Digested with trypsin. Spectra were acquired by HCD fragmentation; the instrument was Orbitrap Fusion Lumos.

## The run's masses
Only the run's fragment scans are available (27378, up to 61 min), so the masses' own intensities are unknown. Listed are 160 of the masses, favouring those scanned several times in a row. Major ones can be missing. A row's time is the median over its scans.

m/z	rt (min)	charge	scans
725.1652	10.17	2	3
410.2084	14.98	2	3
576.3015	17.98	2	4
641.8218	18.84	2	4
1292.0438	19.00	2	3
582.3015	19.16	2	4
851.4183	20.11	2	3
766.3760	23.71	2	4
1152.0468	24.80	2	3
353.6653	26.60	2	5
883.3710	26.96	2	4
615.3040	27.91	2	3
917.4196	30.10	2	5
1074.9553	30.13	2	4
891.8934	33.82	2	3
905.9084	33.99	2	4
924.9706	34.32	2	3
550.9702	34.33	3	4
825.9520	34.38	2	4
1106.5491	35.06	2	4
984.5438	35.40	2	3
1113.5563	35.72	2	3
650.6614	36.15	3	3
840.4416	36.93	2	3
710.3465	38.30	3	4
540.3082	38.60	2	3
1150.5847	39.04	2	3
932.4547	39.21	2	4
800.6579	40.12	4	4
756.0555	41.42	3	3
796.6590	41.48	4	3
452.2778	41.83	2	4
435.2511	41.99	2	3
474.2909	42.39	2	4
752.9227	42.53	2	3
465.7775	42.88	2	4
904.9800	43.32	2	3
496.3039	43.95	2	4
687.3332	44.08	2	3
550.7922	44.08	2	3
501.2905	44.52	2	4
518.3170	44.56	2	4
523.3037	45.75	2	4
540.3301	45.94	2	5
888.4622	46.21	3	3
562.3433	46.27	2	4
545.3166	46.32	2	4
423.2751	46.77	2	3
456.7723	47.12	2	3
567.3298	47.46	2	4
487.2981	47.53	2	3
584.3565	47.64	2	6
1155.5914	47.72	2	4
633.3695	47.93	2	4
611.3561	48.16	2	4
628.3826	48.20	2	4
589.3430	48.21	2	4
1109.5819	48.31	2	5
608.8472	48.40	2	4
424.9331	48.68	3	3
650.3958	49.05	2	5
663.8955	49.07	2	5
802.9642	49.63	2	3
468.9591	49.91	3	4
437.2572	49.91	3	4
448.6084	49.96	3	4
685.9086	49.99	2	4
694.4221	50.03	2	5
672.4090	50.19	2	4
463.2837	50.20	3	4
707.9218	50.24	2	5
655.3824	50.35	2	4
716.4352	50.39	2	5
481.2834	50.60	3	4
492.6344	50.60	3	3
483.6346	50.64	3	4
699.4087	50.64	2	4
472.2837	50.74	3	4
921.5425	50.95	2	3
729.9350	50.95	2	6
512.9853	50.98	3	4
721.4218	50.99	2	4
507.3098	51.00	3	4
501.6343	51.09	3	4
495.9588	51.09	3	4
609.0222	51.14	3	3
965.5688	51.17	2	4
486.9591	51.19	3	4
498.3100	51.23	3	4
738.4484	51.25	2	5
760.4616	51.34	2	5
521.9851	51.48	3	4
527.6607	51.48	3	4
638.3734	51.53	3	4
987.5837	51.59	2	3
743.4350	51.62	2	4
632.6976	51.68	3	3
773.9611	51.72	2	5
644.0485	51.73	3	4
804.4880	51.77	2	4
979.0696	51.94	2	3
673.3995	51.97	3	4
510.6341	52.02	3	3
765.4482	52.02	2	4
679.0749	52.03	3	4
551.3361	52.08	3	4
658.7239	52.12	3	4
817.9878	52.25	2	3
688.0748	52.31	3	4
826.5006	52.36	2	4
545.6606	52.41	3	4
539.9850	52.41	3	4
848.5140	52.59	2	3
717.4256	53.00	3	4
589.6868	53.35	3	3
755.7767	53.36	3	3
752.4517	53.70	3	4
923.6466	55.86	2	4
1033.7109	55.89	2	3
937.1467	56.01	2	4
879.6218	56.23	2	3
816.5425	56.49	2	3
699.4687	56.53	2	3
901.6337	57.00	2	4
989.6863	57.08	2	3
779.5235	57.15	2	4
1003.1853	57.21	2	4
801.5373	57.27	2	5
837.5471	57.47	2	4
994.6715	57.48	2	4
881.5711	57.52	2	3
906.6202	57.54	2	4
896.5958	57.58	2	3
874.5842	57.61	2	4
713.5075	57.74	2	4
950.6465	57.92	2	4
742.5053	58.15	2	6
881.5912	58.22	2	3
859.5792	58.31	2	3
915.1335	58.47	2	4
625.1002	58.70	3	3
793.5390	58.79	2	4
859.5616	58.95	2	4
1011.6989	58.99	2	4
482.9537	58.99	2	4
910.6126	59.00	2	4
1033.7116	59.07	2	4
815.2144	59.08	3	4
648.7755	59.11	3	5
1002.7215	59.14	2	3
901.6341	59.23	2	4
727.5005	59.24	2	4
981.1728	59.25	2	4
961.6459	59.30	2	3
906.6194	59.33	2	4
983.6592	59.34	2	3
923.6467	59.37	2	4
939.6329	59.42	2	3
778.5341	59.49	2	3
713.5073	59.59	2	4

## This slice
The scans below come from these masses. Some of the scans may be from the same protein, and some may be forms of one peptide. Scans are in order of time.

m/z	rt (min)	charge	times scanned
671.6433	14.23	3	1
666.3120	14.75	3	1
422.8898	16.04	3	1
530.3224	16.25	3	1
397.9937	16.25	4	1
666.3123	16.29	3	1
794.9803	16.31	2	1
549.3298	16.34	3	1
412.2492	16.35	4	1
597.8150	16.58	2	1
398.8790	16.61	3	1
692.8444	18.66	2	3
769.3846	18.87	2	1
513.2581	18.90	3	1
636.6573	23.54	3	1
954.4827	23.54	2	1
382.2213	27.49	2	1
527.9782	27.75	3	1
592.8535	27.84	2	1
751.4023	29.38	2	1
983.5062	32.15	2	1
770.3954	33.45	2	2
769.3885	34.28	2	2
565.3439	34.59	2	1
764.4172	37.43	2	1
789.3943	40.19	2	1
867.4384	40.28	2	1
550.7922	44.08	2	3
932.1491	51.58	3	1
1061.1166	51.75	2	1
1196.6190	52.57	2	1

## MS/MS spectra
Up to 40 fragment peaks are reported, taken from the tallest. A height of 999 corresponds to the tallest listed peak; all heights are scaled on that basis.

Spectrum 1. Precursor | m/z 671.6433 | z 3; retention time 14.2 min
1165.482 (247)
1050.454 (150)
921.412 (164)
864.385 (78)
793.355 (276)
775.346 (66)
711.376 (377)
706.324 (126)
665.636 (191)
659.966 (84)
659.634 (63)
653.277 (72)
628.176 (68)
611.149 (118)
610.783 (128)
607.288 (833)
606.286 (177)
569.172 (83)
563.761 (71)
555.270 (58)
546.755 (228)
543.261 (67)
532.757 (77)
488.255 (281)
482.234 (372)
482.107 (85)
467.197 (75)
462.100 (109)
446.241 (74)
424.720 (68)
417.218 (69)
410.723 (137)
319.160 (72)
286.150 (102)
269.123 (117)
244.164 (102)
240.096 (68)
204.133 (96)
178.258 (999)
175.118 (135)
Ions assigned: 711.376 is b7+ | 482.234 is b9++ | 488.255 is y4+ | 793.355 is y6+ | 1165.482 is y9+ | 546.755 is b10++ | 665.636 is precursor-H2O+++ | 921.412 is y7+ | 1050.454 is y8+ | 175.118 is y1+ | 610.783 is b11++ | 706.324 is y5+ | 269.123 is b2-NH3+ | 286.150 is b2+ | 864.385 is y15++ | 417.218 is y3+ | 424.720 is b8++ | 775.346 is y6-H2O+
Proposed sequence: ERPVATGHDEQSW[Dioxidation]AQNR, probability 0.90

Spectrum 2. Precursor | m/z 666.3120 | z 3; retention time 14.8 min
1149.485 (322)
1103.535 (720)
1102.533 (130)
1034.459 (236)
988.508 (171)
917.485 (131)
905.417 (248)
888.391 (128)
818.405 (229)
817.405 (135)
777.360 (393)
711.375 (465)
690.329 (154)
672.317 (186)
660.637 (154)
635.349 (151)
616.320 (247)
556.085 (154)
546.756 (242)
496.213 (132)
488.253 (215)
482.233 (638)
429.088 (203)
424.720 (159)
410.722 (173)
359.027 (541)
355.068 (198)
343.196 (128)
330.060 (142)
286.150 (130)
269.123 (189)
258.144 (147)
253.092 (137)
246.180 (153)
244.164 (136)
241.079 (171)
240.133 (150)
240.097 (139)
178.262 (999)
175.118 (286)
Against scan 1, the neutral mass is about 15.99 Da lighter. Recurring here: scan 1's b2+, b7+, b8++, b9++, b10++, y1+ and y4+. Moved by the same mass: scan 1's y5+ to 690.329, y6+ to 777.360, y7+ to 905.417, y8+ to 1034.459, y9+ to 1149.485.
Ions assigned: 482.233 is b9++ | 711.375 is b7+ | 777.360 is y6+ | 1149.485 is y9+ | 175.118 is y1+ | 905.417 is y7+ | 546.756 is b10++ | 1034.459 is y8+ | 488.253 is y4+ | 269.123 is b2-NH3+ | 424.720 is b8++ | 660.637 is precursor-NH3+++ | 690.329 is y5+ | 253.092 is internal HD | 286.150 is b2+ | 888.391 is y7-NH3+
Proposed sequence: ERPVATGHDEQSW[Oxidation]AQNR, probability 0.90

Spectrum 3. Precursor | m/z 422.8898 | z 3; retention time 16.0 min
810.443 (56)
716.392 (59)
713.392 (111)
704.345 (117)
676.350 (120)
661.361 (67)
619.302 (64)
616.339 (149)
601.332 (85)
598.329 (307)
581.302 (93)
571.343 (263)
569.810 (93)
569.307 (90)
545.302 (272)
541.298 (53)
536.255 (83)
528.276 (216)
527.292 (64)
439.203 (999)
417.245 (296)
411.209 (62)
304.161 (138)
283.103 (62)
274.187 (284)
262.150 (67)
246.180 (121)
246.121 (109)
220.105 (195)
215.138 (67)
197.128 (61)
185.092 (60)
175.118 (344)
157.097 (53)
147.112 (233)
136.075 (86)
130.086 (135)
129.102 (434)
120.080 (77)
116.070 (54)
Ions assigned: 439.203 is b4-H2O+ | 175.118 is y1+ | 598.329 is y5-H2O+ | 417.245 is y3+ | 545.302 is y4+ | 528.276 is y4-NH3+ | 220.105 is b4-H2O++ | 616.339 is y5+ | 304.161 is y2+ | 704.345 is b7-H2O+ | 713.392 is y6+ | 569.810 is y10++ M+1 | 569.307 is y10++ | 536.255 is b5-H2O+ | 527.292 is y4-H2O+ | 283.103 is b3-H2O+ | 810.443 is y7+
Proposed sequence: EGNRPPAQIER, probability 0.99

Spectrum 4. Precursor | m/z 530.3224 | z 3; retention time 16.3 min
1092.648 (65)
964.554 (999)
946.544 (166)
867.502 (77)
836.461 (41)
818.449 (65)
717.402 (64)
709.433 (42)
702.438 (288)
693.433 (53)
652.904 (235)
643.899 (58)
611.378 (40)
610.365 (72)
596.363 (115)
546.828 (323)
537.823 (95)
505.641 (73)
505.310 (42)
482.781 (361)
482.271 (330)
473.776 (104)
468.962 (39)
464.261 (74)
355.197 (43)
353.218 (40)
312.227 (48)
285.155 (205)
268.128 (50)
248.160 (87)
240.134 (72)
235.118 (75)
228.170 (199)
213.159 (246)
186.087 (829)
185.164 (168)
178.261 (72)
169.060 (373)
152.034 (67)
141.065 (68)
Ions assigned: 964.554 is y9+ | 186.087 is b2+ | 169.060 is b2-NH3+ | 482.781 is y9++ | 482.271 is y4+ | 546.828 is y10++ | 702.438 is y13++ | 213.159 is internal VL | 652.904 is y12++ | 285.155 is b3+ | 228.170 is internal VK | 185.164 is internal VL-CO | 946.544 is y9-H2O+ | 596.363 is y11++ | 473.776 is y9-H2O++ | 537.823 is y10-H2O++ | 248.160 is y2+ | 867.502 is y8+ | 235.118 is internal PH | 464.261 is y4-H2O+ | 610.365 is y5+ | 1092.648 is y10+ | 643.899 is y12-H2O++ | 693.433 is y13-H2O++ | 268.128 is b3-NH3+ | 312.227 is internal VLV | 355.197 is internal PGTV | 709.433 is y6+ | 353.218 is b7-NH3++
Proposed sequence: GQVLVKPGTVKPHTK, probability 0.99

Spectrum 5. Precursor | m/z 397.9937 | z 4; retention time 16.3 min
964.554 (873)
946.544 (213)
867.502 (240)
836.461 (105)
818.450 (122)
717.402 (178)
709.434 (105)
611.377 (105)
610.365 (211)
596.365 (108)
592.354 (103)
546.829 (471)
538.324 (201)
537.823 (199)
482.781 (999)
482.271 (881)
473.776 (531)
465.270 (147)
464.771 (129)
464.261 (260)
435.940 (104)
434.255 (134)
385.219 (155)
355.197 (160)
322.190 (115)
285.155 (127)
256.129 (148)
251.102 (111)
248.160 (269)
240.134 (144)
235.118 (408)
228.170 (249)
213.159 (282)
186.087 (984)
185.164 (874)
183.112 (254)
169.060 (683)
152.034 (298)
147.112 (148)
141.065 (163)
Same neutral mass as scan 4, in a different charge state and at about the same time. Shared peaks include scan 4's y4+, y5+, y6+, y8+, y9+, y9++, y10++ and y11++.
Ions assigned: 482.781 is y9++ | 186.087 is b2+ | 482.271 is y4+ | 185.164 is internal VL-CO | 964.554 is y9+ | 169.060 is b2-NH3+ | 473.776 is y9-H2O++ | 546.829 is y10++ | 235.118 is internal PH | 213.159 is internal VL | 248.160 is y2+ | 464.261 is y4-H2O+ | 228.170 is internal VK | 867.502 is y8+ | 946.544 is y9-H2O+ | 610.365 is y5+ | 538.324 is y10-H2O++ M+1 | 537.823 is y10-H2O++ | 355.197 is internal PGTV | 385.219 is y3+ | 256.129 is internal PGT | 147.112 is y1+ | 434.255 is y8++ | 285.155 is b3+ | 322.190 is y9+++ | 596.365 is y11++ | 709.434 is y6+ | 592.354 is y5-H2O+
Proposed sequence: GQVLVKPGTVKPHTK, probability 0.99

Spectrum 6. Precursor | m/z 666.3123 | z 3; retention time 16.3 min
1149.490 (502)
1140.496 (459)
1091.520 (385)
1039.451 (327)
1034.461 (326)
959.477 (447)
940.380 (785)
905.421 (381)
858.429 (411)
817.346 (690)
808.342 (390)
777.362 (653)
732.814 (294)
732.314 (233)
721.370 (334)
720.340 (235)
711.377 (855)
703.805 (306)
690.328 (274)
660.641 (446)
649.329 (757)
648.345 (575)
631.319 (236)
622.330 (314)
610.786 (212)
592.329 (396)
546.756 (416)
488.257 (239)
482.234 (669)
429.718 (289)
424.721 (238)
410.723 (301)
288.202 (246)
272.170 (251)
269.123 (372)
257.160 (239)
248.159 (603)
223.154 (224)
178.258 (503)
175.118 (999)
Same precursor as scan 2, but 2 min later. Shared peaks include scan 2's b10++, y1+, y4+, y5+, y6+, y7+, y8+ and y9+.
Ions assigned: 175.118 is y1+ | 711.377 is b7+ | 482.234 is b9++ | 777.362 is y6+ | 1149.490 is y9+ | 660.641 is precursor-NH3+++ | 546.756 is b10++ | 905.421 is y7+ | 269.123 is b2-NH3+ | 1034.461 is y8+ | 690.328 is y5+ | 488.257 is y4+ | 424.721 is b8++ | 610.786 is b11++
Proposed sequence: ERPVATGHDEQSW[Oxidation]AQNR, probability 0.90

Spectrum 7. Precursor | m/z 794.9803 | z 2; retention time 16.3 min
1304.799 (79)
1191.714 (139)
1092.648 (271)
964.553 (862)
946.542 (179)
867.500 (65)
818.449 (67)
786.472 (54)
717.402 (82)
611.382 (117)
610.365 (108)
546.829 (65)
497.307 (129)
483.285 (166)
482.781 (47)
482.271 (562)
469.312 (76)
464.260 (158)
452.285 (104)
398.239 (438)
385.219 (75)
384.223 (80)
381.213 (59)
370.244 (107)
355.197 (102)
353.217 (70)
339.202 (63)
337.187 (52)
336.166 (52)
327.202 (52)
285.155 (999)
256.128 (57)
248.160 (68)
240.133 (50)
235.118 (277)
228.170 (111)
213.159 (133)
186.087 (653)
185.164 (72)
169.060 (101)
Same neutral mass as scan 5, at another charge and at about the same time. Shared peaks include that scan's y2+, y3+, y4+, y5+, y8+, y9+, y9++ and y10++.
Ions assigned: 285.155 is b3+ | 964.553 is y9+ | 186.087 is b2+ | 482.271 is y4+ | 398.239 is b4+ | 235.118 is internal PH | 1092.648 is y10+ | 946.542 is y9-H2O+ | 464.260 is y4-H2O+ | 1191.714 is y11+ | 213.159 is internal VL | 497.307 is b5+ | 228.170 is internal VK | 610.365 is y5+ | 370.244 is a4+ | 355.197 is internal PGTV | 169.060 is b2-NH3+ | 384.223 is internal KPGT | 1304.799 is y12+ | 469.312 is a5+ | 385.219 is y3+ | 185.164 is internal VL-CO | 353.217 is b7-NH3++ | 248.160 is y2+ | 546.829 is y10++ | 867.500 is y8+ | 381.213 is b4-NH3+ | 256.128 is internal PGT | 336.166 is internal PHT | 482.781 is y9++
Proposed sequence: GQVLVKPGTVKPHTK, probability 0.99

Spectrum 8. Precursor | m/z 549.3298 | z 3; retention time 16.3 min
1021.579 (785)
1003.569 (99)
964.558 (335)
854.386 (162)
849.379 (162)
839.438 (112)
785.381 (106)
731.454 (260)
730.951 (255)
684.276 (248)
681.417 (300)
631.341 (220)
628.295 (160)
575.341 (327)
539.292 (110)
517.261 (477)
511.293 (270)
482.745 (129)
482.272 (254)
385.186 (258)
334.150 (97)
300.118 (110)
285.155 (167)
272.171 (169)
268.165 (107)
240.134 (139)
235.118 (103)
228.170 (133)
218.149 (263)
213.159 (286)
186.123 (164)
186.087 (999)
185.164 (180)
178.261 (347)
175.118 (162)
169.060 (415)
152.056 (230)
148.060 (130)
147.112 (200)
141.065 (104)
Ions assigned: 186.087 is b2+ | 1021.579 is y9+ | 169.060 is b2-NH3+ | 575.341 is y10++ | 681.417 is y12++ | 213.159 is internal VL | 511.293 is y9++ | 731.454 is y13++ M+1 | 730.951 is y13++ | 482.272 is y4+ | 147.112 is y1+ | 185.164 is internal VL-CO | 285.155 is b3+ | 228.170 is internal VK | 235.118 is internal PH | 1003.569 is y9-H2O+
Proposed sequence: GQVLVKPGTVK[Carbamidomethyl]PHTK, probability 0.30; GQVLVKPGTVKPH[Carbamidomethyl]TK, probability 0.05
The doubt is over which residue is modified.

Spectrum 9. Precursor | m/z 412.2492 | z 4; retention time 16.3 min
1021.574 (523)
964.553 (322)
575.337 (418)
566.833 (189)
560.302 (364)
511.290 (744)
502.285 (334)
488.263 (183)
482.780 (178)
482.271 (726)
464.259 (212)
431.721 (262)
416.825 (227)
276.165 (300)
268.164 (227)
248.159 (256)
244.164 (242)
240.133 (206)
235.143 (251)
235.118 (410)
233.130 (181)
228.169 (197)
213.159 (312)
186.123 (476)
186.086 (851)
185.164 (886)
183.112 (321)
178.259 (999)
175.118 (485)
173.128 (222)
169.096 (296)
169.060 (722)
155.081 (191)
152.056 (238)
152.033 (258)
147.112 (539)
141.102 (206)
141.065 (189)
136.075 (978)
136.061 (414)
Ions assigned: 186.086 is b2+ | 511.290 is y9++ | 482.271 is y4+ | 169.060 is b2-NH3+ | 147.112 is y1+ | 1021.574 is y9+ | 575.337 is y10++ | 502.285 is y9-H2O++ | 248.159 is y2+ | 464.259 is y4-H2O+
Proposed sequence: GQVLVKPGTVK[Carbamidomethyl]PHTK, probability 0.30; GQVLVK[Carbamidomethyl]PGTVKPHTK, probability 0.10
The doubt is over which residue is modified.

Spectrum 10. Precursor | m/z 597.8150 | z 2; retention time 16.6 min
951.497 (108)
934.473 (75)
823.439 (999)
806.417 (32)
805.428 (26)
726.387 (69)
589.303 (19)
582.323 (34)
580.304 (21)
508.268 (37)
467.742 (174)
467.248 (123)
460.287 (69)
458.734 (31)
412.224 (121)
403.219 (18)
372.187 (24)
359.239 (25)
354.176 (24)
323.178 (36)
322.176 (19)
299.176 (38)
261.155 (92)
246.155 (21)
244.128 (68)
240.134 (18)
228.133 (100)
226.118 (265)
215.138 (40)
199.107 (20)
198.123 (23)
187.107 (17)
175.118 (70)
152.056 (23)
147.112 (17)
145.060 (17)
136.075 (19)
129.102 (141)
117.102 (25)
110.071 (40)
Ions assigned: 823.439 is y7+ | 226.118 is b3-H2O+ | 467.742 is y8-NH3++ | 467.248 is y8-H2O++ | 412.224 is y7++ | 951.497 is y8+ | 228.133 is internal VQ | 934.473 is y8-NH3+ | 175.118 is y1+ | 726.387 is y6+ | 460.287 is y4+ | 244.128 is b3+ | 110.071 is imm. H | 215.138 is internal TL | 299.176 is y5++ | 806.417 is y7-NH3+ | 805.428 is y7-H2O+ | 359.239 is y3+ | 354.176 is b4-H2O+ | 372.187 is b4+ | 246.155 is y2+ | 589.303 is precursor-NH3++ | 403.219 is y7-H2O++ | 145.060 is b2+ | 187.107 is internal SV
Proposed sequence: GSVQPEHTLAR, probability 0.99

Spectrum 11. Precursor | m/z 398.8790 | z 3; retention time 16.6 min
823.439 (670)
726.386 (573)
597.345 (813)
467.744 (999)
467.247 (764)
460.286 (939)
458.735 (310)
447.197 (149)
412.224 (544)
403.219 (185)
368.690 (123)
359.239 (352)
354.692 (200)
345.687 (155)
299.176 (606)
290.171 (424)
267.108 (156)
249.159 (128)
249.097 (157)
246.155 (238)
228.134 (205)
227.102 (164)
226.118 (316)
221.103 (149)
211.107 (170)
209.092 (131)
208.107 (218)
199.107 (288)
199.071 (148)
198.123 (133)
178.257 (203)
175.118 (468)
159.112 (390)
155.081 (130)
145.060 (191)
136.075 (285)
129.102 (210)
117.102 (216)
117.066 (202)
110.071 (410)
The same neutral mass as scan 10, in a different charge state and at about the same time. Shared peaks include scan 10's y1+, y2+, y3+, y4+, y5++, y6+, y7+ and y7++.
Ions assigned: 467.744 is y8-NH3++ | 460.286 is y4+ | 597.345 is y5+ | 467.247 is y8-H2O++ | 823.439 is y7+ | 299.176 is y5++ | 726.386 is y6+ | 412.224 is y7++ | 175.118 is y1+ | 290.171 is y5-H2O++ | 110.071 is imm. H | 359.239 is y3+ | 226.118 is b3-H2O+ | 199.107 is internal PE-CO | 246.155 is y2+ | 228.134 is internal VQ | 117.066 is a2+ | 354.692 is y6-H2O++ | 145.060 is b2+ | 403.219 is y7-H2O++ | 227.102 is internal PE | 249.097 is internal EH-H2O | 267.108 is internal EH | 209.092 is internal PE-H2O
Proposed sequence: GSVQPEHTLAR, probability 0.99

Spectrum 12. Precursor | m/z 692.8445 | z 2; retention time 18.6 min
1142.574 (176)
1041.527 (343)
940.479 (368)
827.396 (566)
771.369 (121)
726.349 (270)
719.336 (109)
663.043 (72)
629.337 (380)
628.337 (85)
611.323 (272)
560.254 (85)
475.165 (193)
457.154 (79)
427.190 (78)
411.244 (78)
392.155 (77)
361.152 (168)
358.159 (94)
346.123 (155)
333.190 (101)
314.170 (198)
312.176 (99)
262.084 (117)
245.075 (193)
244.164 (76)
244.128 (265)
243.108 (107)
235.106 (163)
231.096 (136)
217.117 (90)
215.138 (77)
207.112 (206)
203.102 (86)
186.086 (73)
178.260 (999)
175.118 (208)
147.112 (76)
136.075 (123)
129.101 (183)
Ions assigned: 827.396 is y7+ | 940.479 is y8+ | 1041.527 is y9+ | 611.323 is y5+ | 726.349 is y6+ | 175.118 is y1+ | 1142.574 is y10+ | 243.108 is b3+ | 312.176 is y2+ | 427.190 is b5-H2O+ | 411.244 is y3+
Proposed sequence: GGQTTLTDAEVHR, probability 0.99

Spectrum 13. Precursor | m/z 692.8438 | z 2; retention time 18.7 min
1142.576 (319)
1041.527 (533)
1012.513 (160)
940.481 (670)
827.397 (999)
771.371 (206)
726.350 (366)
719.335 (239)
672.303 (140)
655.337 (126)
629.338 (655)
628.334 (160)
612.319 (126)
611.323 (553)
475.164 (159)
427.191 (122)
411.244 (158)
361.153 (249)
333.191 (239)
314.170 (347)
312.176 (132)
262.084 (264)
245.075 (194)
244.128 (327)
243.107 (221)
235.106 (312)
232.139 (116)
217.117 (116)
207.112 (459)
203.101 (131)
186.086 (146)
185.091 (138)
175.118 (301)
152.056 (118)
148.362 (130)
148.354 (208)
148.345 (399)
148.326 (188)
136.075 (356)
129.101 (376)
Same precursor as scan 12 and at about the same time. The peaks in common include scan 12's y2+, y3+, y5+, y6+, y7+, y8+, y9+ and y10+.
Ions assigned: 827.397 is y7+ | 940.481 is y8+ | 611.323 is y5+ | 1041.527 is y9+ | 726.350 is y6+ | 1142.576 is y10+ | 175.118 is y1+ | 243.107 is b3+ | 411.244 is y3+ | 186.086 is internal GQ | 185.091 is internal TT-H2O | 312.176 is y2+ | 203.101 is internal TT | 427.191 is b5-H2O+
Proposed sequence: GGQTTLTDAEVHR, probability 0.99

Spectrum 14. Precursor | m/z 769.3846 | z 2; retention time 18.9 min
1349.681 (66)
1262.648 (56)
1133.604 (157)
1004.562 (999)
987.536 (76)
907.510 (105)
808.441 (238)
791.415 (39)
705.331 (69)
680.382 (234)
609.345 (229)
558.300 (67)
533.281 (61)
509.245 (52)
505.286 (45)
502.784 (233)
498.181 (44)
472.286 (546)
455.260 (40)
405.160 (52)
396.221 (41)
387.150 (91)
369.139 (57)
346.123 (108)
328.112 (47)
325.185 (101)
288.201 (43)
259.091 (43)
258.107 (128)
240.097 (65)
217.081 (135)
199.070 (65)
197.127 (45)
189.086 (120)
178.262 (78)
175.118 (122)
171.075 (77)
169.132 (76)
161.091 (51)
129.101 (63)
Ions assigned: 1004.562 is y9+ | 472.286 is y4+ | 808.441 is y7+ | 680.382 is y6+ | 502.784 is y9++ | 609.345 is y5+ | 1133.604 is y10+ | 217.081 is internal SE | 258.107 is b3-H2O+ | 175.118 is y1+ | 189.086 is b2+ | 346.123 is internal SEE | 907.510 is y8+ | 325.185 is internal PVQ | 387.150 is b4-H2O+ | 171.075 is b2-H2O+ | 169.132 is internal PV-CO | 987.536 is y9-NH3+ | 558.300 is y10-H2O++ | 1349.681 is y12+ | 199.070 is internal SE-H2O | 533.281 is internal PVQAH | 1262.648 is y11+ | 405.160 is b4+ | 161.091 is a2+ | 328.112 is internal SEE-H2O | 197.127 is internal PV | 259.091 is internal EE | 288.201 is y2+ | 396.221 is internal PVQA | 455.260 is y4-NH3+ | 791.415 is y7-NH3+
Proposed sequence: STSEEPVQAHPSIR, probability 0.99

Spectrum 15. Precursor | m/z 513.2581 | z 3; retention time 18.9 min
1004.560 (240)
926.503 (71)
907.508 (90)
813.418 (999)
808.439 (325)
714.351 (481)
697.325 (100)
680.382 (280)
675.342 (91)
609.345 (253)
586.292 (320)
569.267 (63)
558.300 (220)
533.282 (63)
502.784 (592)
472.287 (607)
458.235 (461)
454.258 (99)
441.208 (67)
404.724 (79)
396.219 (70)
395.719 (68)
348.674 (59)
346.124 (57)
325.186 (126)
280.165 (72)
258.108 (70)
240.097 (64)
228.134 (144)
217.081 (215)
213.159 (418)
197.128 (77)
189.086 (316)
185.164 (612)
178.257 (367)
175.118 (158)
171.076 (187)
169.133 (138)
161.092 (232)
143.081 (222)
The same neutral mass as scan 14, at another charge and at about the same time. Recurring here: that scan's y1+, y4+, y5+, y6+, y7+, y8+, y9+ and y9++.
Ions assigned: 472.287 is y4+ | 502.784 is y9++ | 808.439 is y7+ | 189.086 is b2+ | 680.382 is y6+ | 609.345 is y5+ | 1004.560 is y9+ | 161.092 is a2+ | 558.300 is y10-H2O++ | 217.081 is internal SE | 171.076 is b2-H2O+ | 175.118 is y1+ | 228.134 is y4-NH3++ | 169.133 is internal PV-CO | 325.186 is internal PVQ | 454.258 is y8++ | 675.342 is y12++ | 907.508 is y8+ | 404.724 is y7++ | 197.128 is internal PV | 396.219 is y7-H2O++ M+1 | 258.108 is b3-H2O+ | 395.719 is y7-H2O++ | 533.282 is internal PVQAH | 346.124 is internal SEE
Proposed sequence: STSEEPVQAHPSIR, probability 0.99
Probable co-eluting peptide: VIVQQPGER/2 at m/z 513.29, with 213.159 is b2+ | 458.235 is y4+ | 586.292 is y5+ | 714.351 is y6+ | 813.418 is y7+ | 926.503 is y8+

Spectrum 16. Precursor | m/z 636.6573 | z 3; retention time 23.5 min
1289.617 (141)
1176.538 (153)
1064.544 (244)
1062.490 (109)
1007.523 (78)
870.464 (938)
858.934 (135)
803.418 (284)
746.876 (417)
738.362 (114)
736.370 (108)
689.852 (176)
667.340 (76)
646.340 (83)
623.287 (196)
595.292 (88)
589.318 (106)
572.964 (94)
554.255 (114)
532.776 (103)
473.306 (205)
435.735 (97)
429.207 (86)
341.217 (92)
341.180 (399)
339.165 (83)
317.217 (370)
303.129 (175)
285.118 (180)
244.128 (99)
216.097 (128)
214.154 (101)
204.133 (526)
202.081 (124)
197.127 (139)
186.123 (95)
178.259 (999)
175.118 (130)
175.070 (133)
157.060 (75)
Ions assigned: 870.464 is y9+ | 204.133 is y2+ | 746.876 is y15++ | 317.217 is y3+ | 803.418 is y16++ | 1064.544 is y11+ | 473.306 is y5+ | 285.118 is b3-H2O+ | 689.852 is y14++ | 303.129 is b3+ | 858.934 is y17-NH3++ | 175.070 is b2+ | 216.097 is internal SQ | 202.081 is internal NS | 554.255 is internal PNADGV | 738.362 is y15-NH3++ | 589.318 is y12++ | 532.776 is y11++ | 435.735 is y9++ | 186.123 is y2-H2O+ | 429.207 is internal LNSN | 646.340 is y13++ | 1007.523 is y10+ | 157.060 is b2-H2O+
Proposed sequence: SSQLNSNLGHPNADGVIGK, probability 0.99

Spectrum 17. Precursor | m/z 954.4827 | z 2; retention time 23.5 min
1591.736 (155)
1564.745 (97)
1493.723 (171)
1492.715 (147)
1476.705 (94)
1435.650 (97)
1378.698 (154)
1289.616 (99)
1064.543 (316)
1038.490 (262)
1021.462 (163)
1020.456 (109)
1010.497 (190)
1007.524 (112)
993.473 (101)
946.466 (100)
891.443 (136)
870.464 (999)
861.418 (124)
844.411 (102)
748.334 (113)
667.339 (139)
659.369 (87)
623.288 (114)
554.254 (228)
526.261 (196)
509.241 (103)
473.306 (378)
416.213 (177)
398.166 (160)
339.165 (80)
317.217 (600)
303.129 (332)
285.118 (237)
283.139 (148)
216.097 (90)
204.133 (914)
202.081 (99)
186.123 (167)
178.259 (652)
The same neutral mass as scan 16, at another charge and at about the same time. Recurring here: scan 16's b3+, y2+, y3+, y5+, y9+, y10+ and y11+.
Ions assigned: 870.464 is y9+ | 204.133 is y2+ | 317.217 is y3+ | 473.306 is y5+ | 303.129 is b3+ | 1064.543 is y11+ | 1038.490 is b10+ | 285.118 is b3-H2O+ | 554.254 is internal PNADGV | 1010.497 is a10+ | 416.213 is b4+ | 186.123 is y2-H2O+ | 1021.462 is b10-NH3+ | 398.166 is internal PNAD | 1591.736 is b16+ | 1378.698 is y14+ | 283.139 is internal PNA | 1007.524 is y10+ | 844.411 is b8+ | 202.081 is internal NS | 1435.650 is b14+ | 216.097 is internal SQ | 659.369 is y7+
Proposed sequence: SSQLNSNLGHPNADGVIGK, probability 0.99

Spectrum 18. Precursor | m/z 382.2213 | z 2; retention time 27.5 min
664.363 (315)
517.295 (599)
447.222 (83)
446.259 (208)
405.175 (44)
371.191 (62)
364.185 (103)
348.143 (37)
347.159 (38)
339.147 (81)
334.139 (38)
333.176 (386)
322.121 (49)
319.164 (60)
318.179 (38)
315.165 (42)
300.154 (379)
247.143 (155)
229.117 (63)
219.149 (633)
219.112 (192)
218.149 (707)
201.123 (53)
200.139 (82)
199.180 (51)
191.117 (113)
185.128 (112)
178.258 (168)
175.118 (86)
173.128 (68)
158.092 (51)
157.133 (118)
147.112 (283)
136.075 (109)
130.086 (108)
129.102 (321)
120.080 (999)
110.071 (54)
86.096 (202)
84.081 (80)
Ions assigned: 120.080 is imm. F | 218.149 is y2+ | 219.149 is a2+ | 517.295 is y5+ | 333.176 is y3+ | 300.154 is internal ALD | 129.102 is y1-H2O+ | 664.363 is y6+ | 147.112 is y1+ | 446.259 is y4+ | 86.096 is imm. L/I | 219.112 is internal FA | 247.143 is b2+ | 157.133 is internal AL-CO | 191.117 is internal FA-CO | 185.128 is internal AL | 130.086 is y1-NH3+ | 447.222 is internal FALD | 200.139 is y2-H2O+ | 84.081 is imm. K-NH3 | 229.117 is internal LD | 371.191 is internal ALDA | 201.123 is y2-NH3+ | 315.165 is y3-H2O+ | 318.179 is b3+
Proposed sequence: VFALDAK, probability 0.99

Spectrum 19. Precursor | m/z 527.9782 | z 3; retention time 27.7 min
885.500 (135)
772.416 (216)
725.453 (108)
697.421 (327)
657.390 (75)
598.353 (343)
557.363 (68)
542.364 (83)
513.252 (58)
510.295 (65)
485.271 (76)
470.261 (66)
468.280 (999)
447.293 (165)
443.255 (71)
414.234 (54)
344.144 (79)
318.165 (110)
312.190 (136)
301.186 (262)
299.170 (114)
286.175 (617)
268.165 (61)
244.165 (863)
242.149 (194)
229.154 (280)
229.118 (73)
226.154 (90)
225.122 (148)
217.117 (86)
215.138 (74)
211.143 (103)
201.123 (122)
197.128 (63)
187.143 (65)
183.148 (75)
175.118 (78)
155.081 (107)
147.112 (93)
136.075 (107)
Ions assigned: 598.353 is b6+ | 697.421 is b7+ | 301.186 is y3+ | 772.416 is y7+ | 885.500 is y8+ | 147.112 is y1+ | 226.154 is b2+ | 542.364 is y5+ | 344.144 is internal LDD | 485.271 is b5+ | 657.390 is y6+ | 443.255 is y8++ | 470.261 is internal PTGTL
Proposed sequence: KPTGTLVLDDLKPGK, probability 0.98

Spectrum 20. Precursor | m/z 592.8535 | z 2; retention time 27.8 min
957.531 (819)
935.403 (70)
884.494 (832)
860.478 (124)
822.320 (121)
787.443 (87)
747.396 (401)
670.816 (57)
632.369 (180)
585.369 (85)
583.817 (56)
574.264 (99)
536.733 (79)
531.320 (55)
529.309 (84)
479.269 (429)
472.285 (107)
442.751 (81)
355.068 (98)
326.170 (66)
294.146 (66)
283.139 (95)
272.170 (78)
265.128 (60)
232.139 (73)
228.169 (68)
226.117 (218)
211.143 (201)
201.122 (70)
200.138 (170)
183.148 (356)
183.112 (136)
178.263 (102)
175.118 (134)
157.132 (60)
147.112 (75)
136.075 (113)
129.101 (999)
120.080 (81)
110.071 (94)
Ions assigned: 957.531 is y9+ | 479.269 is y9++ | 747.396 is y7+ | 211.143 is b2-NH3+ | 632.369 is y6+ | 175.118 is y1+ | 860.478 is y8+ | 232.139 is y2+ | 228.169 is b2+ | 326.170 is internal PID | 531.320 is y5+
Proposed sequence: KVPIDTSVLGR, probability 0.99

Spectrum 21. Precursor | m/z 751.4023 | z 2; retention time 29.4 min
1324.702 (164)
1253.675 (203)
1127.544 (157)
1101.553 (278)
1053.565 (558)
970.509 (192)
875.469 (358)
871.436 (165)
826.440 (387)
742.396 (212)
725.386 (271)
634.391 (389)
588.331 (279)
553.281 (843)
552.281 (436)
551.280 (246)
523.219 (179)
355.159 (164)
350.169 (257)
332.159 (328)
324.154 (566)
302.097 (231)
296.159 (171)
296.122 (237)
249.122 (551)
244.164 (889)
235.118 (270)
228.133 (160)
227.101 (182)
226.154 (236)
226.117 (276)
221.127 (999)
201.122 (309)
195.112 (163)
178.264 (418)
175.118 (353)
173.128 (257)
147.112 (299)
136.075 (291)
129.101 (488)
Ions assigned: 221.127 is a2+ | 244.164 is y2+ | 1053.565 is y10+ | 249.122 is b2+ | 129.101 is y1-H2O+ | 826.440 is y8+ | 332.159 is b3-H2O+ | 201.122 is internal TV | 147.112 is y1+ | 588.331 is y6+ | 725.386 is y7+ | 173.128 is internal TV-CO | 350.169 is b3+ | 226.154 is y2-H2O+ | 742.396 is precursor-H2O++ | 1253.675 is y12+ | 228.133 is internal NL | 1127.544 is b11-H2O+
Proposed sequence: TFTVNLTHSGSLPK, probability 0.99

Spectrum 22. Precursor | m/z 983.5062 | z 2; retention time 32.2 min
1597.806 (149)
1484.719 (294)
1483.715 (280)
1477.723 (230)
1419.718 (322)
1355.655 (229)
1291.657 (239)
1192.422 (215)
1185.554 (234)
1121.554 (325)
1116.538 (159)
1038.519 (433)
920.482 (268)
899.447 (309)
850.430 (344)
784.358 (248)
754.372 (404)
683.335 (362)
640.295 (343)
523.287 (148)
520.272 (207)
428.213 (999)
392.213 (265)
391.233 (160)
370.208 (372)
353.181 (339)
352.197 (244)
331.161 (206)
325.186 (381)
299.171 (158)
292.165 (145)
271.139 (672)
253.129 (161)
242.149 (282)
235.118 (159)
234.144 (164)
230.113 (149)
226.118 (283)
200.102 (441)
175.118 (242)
Ions assigned: 271.139 is b3+ | 200.102 is b2+ | 1038.519 is y11+ | 754.372 is y7+ | 370.208 is b4+ | 683.335 is y6+ | 850.430 is y8-NH3+ | 353.181 is b4-NH3+ | 1121.554 is y12-CH4SO+ | 1419.718 is y16-CH4SO+ | 1484.719 is y16+ M+1 | 242.149 is internal AAV | 1483.715 is y16+ | 392.213 is y4+ | 352.197 is b4-H2O+ | 1291.657 is y14-CH4SO+ | 1185.554 is y12+ | 1355.655 is y14+ | 520.272 is y5+ | 234.144 is y2+ | 253.129 is b3-H2O+ | 299.171 is internal LGAG | 523.287 is b6-NH3+
Proposed sequence: QAAVLGAGIM[Oxidation]GGGIAYQSASK, probability 0.99

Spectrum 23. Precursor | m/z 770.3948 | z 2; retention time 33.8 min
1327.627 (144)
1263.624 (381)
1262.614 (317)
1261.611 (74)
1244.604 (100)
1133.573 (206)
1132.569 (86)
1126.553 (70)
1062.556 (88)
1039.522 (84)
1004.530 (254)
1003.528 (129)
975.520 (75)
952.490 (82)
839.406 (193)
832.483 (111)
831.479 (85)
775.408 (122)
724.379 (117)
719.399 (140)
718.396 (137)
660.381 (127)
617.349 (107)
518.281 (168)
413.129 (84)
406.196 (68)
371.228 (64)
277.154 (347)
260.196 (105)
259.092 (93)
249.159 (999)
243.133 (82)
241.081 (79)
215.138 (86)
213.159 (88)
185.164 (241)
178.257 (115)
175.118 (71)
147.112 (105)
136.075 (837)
Ions assigned: 249.159 is a2+ | 136.075 is imm. Y | 1263.624 is y11+ M+2 | 277.154 is b2+ | 1262.614 is y11+ M+1 | 1004.530 is y9+ M+1 | 1133.573 is y10+ M+1 | 518.281 is y4+ | 719.399 is y6+ M+1 | 718.396 is y6+ | 1003.528 is y9+ | 832.483 is y7+ M+1 | 617.349 is y5+ | 147.112 is y1+ | 260.196 is y2+ | 259.092 is internal EE | 215.138 is internal LT | 1132.569 is y10+ | 831.479 is y7+ | 243.133 is internal LE | 241.081 is internal EE-H2O | 1261.611 is y11+ | 406.196 is b3+ | 371.228 is y3-H2O+
Proposed sequence: YLEEGDLTVEEIK picked at isotope +2, probability 0.90

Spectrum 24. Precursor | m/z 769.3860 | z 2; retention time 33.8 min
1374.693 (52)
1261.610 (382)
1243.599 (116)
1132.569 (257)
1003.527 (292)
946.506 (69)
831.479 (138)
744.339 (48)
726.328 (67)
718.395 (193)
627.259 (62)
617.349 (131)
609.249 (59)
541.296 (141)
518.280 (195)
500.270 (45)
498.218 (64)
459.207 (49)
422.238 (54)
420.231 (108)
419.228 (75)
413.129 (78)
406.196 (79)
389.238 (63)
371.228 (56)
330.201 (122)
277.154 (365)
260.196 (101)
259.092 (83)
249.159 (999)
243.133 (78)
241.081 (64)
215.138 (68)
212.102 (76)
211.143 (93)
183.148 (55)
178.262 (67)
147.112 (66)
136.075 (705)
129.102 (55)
Ions assigned: 249.159 is a2+ | 136.075 is imm. Y | 1261.610 is y11+ | 277.154 is b2+ | 1003.527 is y9+ | 1132.569 is y10+ | 518.280 is y4+ | 718.395 is y6+ | 831.479 is y7+ | 617.349 is y5+ | 1243.599 is y11-H2O+ | 260.196 is y2+ | 259.092 is internal EE | 406.196 is b3+ | 243.133 is internal LE | 946.506 is y8+ | 215.138 is internal LT | 147.112 is y1+ | 241.081 is internal EE-H2O | 389.238 is y3+ | 371.228 is y3-H2O+ | 129.102 is y1-H2O+ | 1374.693 is y12+ | 459.207 is internal TVEE | 500.270 is y4-H2O+
Proposed sequence: YLEEGDLTVEEIK, probability 0.99

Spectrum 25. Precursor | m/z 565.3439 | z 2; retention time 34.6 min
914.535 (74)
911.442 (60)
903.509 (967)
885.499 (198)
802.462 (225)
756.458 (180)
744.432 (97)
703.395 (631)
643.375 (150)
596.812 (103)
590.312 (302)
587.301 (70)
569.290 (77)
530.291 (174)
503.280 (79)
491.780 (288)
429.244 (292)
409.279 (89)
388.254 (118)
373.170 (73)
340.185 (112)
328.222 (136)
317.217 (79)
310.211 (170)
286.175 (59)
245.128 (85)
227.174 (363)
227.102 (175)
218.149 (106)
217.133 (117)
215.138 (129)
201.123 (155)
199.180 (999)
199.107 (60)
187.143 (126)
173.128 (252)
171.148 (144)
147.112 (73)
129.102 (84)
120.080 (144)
Ions assigned: 199.180 is a2+ | 903.509 is y9+ | 703.395 is y7+ | 227.174 is b2+ | 590.312 is y6+ | 802.462 is y8+ | 885.499 is y9-H2O+ | 310.211 is b3-H2O+ | 201.123 is y2-NH3+ | 328.222 is b3+ | 215.138 is internal IT | 187.143 is internal IT-CO | 388.254 is y4+ | 218.149 is y2+ | 409.279 is b4-H2O+ | 129.102 is y1-H2O+ | 503.280 is y5+ | 317.217 is y3+ | 147.112 is y1+ | 373.170 is internal SDAV
Proposed sequence: LITVISDAVAK, probability 0.99

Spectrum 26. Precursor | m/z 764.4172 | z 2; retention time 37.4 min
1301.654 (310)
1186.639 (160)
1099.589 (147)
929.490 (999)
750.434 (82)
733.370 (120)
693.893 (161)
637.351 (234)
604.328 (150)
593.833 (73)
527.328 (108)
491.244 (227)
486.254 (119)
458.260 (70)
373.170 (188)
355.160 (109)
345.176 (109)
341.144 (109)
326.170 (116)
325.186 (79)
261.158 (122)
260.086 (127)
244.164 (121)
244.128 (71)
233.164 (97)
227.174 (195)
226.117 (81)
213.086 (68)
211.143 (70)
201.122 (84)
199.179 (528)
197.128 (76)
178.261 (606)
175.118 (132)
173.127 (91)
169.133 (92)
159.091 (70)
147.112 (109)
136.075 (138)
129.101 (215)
Ions assigned: 929.490 is y9+ | 199.179 is a2+ | 1301.654 is y13+ | 491.244 is y5+ | 129.101 is y1-H2O+ | 227.174 is b2+ | 373.170 is internal ISDG | 604.328 is y6+ | 1099.589 is y11+ | 260.086 is internal SDG | 733.370 is y7+ | 486.254 is b5+ | 326.170 is internal PVE | 147.112 is y1+ | 169.133 is internal PV-CO | 173.127 is internal IS-CO | 201.122 is internal IS | 197.128 is internal PV | 211.143 is internal LP | 458.260 is a5+
Proposed sequence: LISDGLPVEIGGTEK, probability 0.99

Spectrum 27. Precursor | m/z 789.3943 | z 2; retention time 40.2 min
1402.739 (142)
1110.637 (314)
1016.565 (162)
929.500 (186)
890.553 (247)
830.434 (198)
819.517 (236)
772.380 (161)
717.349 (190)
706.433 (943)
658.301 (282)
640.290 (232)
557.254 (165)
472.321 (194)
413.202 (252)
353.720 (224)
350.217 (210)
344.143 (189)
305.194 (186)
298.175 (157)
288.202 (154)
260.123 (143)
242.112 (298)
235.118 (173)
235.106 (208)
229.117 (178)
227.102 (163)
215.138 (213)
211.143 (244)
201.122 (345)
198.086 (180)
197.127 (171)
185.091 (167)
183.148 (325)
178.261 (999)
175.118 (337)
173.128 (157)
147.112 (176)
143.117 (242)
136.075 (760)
Ions assigned: 201.122 is a2+ | 830.434 is y7+ | 717.349 is y6+ | 344.143 is b3+ | 929.500 is y8+ | 229.117 is b2+ | 147.112 is y1+
Proposed sequence: DLDFSAVLAEQNQK, probability 0.90

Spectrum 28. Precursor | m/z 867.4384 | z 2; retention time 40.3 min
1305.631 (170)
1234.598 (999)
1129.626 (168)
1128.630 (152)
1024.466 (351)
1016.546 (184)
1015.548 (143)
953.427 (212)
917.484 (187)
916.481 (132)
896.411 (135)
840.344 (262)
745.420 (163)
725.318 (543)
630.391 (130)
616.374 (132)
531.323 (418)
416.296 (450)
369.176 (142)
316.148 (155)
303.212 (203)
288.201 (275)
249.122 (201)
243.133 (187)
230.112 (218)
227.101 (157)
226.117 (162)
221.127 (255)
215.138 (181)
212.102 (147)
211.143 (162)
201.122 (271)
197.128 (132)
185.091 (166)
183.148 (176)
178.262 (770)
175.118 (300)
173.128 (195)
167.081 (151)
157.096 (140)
Ions assigned: 1234.598 is y11+ | 725.318 is y6+ | 1024.466 is y9+ | 175.118 is y1+ | 201.122 is b2+ | 840.344 is y7+ | 953.427 is y8+ | 173.128 is a2+ | 1305.631 is y12+ | 316.148 is internal SLD
Proposed sequence: ISLDAPIALDGYESNR, probability 0.99

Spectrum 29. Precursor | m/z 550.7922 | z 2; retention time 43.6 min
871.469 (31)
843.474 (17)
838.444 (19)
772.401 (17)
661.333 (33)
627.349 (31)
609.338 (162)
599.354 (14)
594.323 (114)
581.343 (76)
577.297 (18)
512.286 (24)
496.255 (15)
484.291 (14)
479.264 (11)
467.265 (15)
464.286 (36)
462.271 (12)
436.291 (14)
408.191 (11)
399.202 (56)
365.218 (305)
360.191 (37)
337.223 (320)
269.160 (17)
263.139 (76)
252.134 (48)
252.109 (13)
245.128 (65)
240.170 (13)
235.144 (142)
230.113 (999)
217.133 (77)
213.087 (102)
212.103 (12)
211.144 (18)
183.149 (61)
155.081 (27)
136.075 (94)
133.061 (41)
Ions assigned: none
Proposed sequence: no confident match

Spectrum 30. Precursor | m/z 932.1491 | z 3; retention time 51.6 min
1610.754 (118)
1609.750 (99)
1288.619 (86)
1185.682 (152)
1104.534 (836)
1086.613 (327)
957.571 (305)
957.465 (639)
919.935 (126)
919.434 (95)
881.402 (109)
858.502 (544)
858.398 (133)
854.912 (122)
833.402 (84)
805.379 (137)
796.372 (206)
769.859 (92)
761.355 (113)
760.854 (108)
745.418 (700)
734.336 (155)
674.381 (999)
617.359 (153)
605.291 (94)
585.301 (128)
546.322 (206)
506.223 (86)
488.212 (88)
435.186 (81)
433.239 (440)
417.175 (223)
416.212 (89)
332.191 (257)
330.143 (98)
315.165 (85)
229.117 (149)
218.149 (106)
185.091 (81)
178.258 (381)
Ions assigned: 674.381 is y7+ | 1104.534 is b10+ | 745.418 is y8+ | 957.465 is b9+ | 858.502 is y9+ | 433.239 is y4+ | 1086.613 is y11+ | 957.571 is y10+ | 332.191 is y3+ | 796.372 is b15-H2O++ | 546.322 is y5+ | 617.359 is y6+ | 1185.682 is y12+ | 229.117 is internal VE | 805.379 is b15++ | 858.398 is b8+ | 585.301 is internal PSGPFV | 919.935 is b17++ M+1 | 854.912 is b16++ | 1610.754 is b15+ M+1 | 761.355 is b14-H2O++ M+1 | 760.854 is b14-H2O++ | 218.149 is y2+ | 1609.750 is b15+ | 919.434 is b17++ | 605.291 is internal PSYSAV | 769.859 is b14++ | 416.212 is y4-NH3+ | 506.223 is internal PSYSA | 1288.619 is b12+ | 315.165 is y3-NH3+ | 185.091 is internal PS | 435.186 is internal PSYS
Proposed sequence: KEDPSGPFVFPSYSAVEVIAGAITNAK, probability 0.99

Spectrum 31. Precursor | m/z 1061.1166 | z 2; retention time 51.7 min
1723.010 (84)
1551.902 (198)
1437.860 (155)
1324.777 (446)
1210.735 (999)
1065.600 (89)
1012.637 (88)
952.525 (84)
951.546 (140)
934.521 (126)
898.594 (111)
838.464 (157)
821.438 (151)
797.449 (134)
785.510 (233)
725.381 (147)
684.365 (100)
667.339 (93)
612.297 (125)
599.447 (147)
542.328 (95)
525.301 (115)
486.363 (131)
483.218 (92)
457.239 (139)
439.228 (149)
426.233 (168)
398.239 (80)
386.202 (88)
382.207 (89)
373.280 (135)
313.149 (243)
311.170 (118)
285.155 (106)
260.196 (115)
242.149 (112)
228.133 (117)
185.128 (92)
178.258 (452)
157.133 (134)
Ions assigned: 1210.735 is y11+ | 1324.777 is y12+ | 313.149 is internal NPT | 785.510 is y7+ | 1551.902 is y14+ | 426.233 is internal LNPT | 1437.860 is y13+ | 439.228 is b6-H2O+ | 599.447 is y5+ | 457.239 is b6+ | 373.280 is y3+ | 157.133 is a2+ | 797.449 is b9+ | 486.363 is y4+ | 612.297 is internal PTNLGE | 311.170 is b4-H2O+ | 228.133 is internal LN | 260.196 is y2+ | 242.149 is b3+ | 898.594 is y8+ | 285.155 is internal GLN | 684.365 is b8+ | 667.339 is b8-NH3+ | 185.128 is b2+ | 382.207 is b5-H2O+ | 386.202 is internal TNLG | 1012.637 is y9+ | 398.239 is internal GLNL
Proposed sequence: AIGSAGLNLNPTNLGELLLIK, probability 0.99

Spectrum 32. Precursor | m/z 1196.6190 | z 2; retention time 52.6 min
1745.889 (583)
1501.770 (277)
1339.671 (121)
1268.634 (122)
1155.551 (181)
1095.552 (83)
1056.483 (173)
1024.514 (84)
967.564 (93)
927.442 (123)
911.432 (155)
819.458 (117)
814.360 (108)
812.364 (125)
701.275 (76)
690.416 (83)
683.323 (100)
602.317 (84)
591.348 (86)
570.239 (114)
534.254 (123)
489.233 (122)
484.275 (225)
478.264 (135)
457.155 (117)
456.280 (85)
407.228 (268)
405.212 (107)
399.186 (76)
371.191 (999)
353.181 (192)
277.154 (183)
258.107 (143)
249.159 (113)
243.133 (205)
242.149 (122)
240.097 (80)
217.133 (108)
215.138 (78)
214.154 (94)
Ions assigned: 371.191 is b3+ | 1745.889 is y15+ | 1501.770 is y13+ | 407.228 is y3+ | 484.275 is b4+ | 243.133 is b2+ | 353.181 is b3-H2O+ | 277.154 is internal LY | 258.107 is internal EQ | 478.264 is y4+ | 534.254 is internal EQLY | 242.149 is internal QL | 819.458 is y7+ | 457.155 is internal PEDD | 570.239 is internal PEDDL | 249.159 is internal LY-CO | 405.212 is internal QLY | 683.323 is internal PEDDLI | 214.154 is internal QL-CO | 591.348 is y5+ | 456.280 is a4+ | 690.416 is y6+ | 240.097 is internal EQ-H2O | 215.138 is a2+ | 701.275 is internal PFPEDD
Proposed sequence: IEQLYPFPEDDLIEVLAPYK, probability 0.99

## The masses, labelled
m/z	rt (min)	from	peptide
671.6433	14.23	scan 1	ERPVATGHDEQSW[Dioxidation]AQNR
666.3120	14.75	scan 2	ERPVATGHDEQSW[Oxidation]AQNR
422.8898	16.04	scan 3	EGNRPPAQIER
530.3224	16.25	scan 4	GQVLVKPGTVKPHTK
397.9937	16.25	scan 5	GQVLVKPGTVKPHTK
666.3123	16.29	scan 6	ERPVATGHDEQSW[Oxidation]AQNR
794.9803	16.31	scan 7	GQVLVKPGTVKPHTK
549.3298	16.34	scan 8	GQVLVKPGTVK[Carbamidomethyl]PHTK (only a guess)
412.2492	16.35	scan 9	GQVLVKPGTVK[Carbamidomethyl]PHTK (only a guess)
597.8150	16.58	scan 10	GSVQPEHTLAR
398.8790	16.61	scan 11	GSVQPEHTLAR
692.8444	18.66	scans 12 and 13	GGQTTLTDAEVHR
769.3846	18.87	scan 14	STSEEPVQAHPSIR
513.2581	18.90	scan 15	STSEEPVQAHPSIR
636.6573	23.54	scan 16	SSQLNSNLGHPNADGVIGK
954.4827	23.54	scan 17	SSQLNSNLGHPNADGVIGK
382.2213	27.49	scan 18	VFALDAK
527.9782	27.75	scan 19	KPTGTLVLDDLKPGK
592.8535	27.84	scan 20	KVPIDTSVLGR
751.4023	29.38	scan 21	TFTVNLTHSGSLPK
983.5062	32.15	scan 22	QAAVLGAGIM[Oxidation]GGGIAYQSASK
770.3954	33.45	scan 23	YLEEGDLTVEEIK picked at isotope +2
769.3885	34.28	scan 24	YLEEGDLTVEEIK
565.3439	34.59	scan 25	LITVISDAVAK
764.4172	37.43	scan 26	LISDGLPVEIGGTEK
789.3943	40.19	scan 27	DLDFSAVLAEQNQK
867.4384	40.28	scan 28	ISLDAPIALDGYESNR
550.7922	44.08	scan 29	unknown
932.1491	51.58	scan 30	KEDPSGPFVFPSYSAVEVIAGAITNAK
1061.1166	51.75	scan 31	AIGSAGLNLNPTNLGELLLIK
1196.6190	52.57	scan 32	IEQLYPFPEDDLIEVLAPYK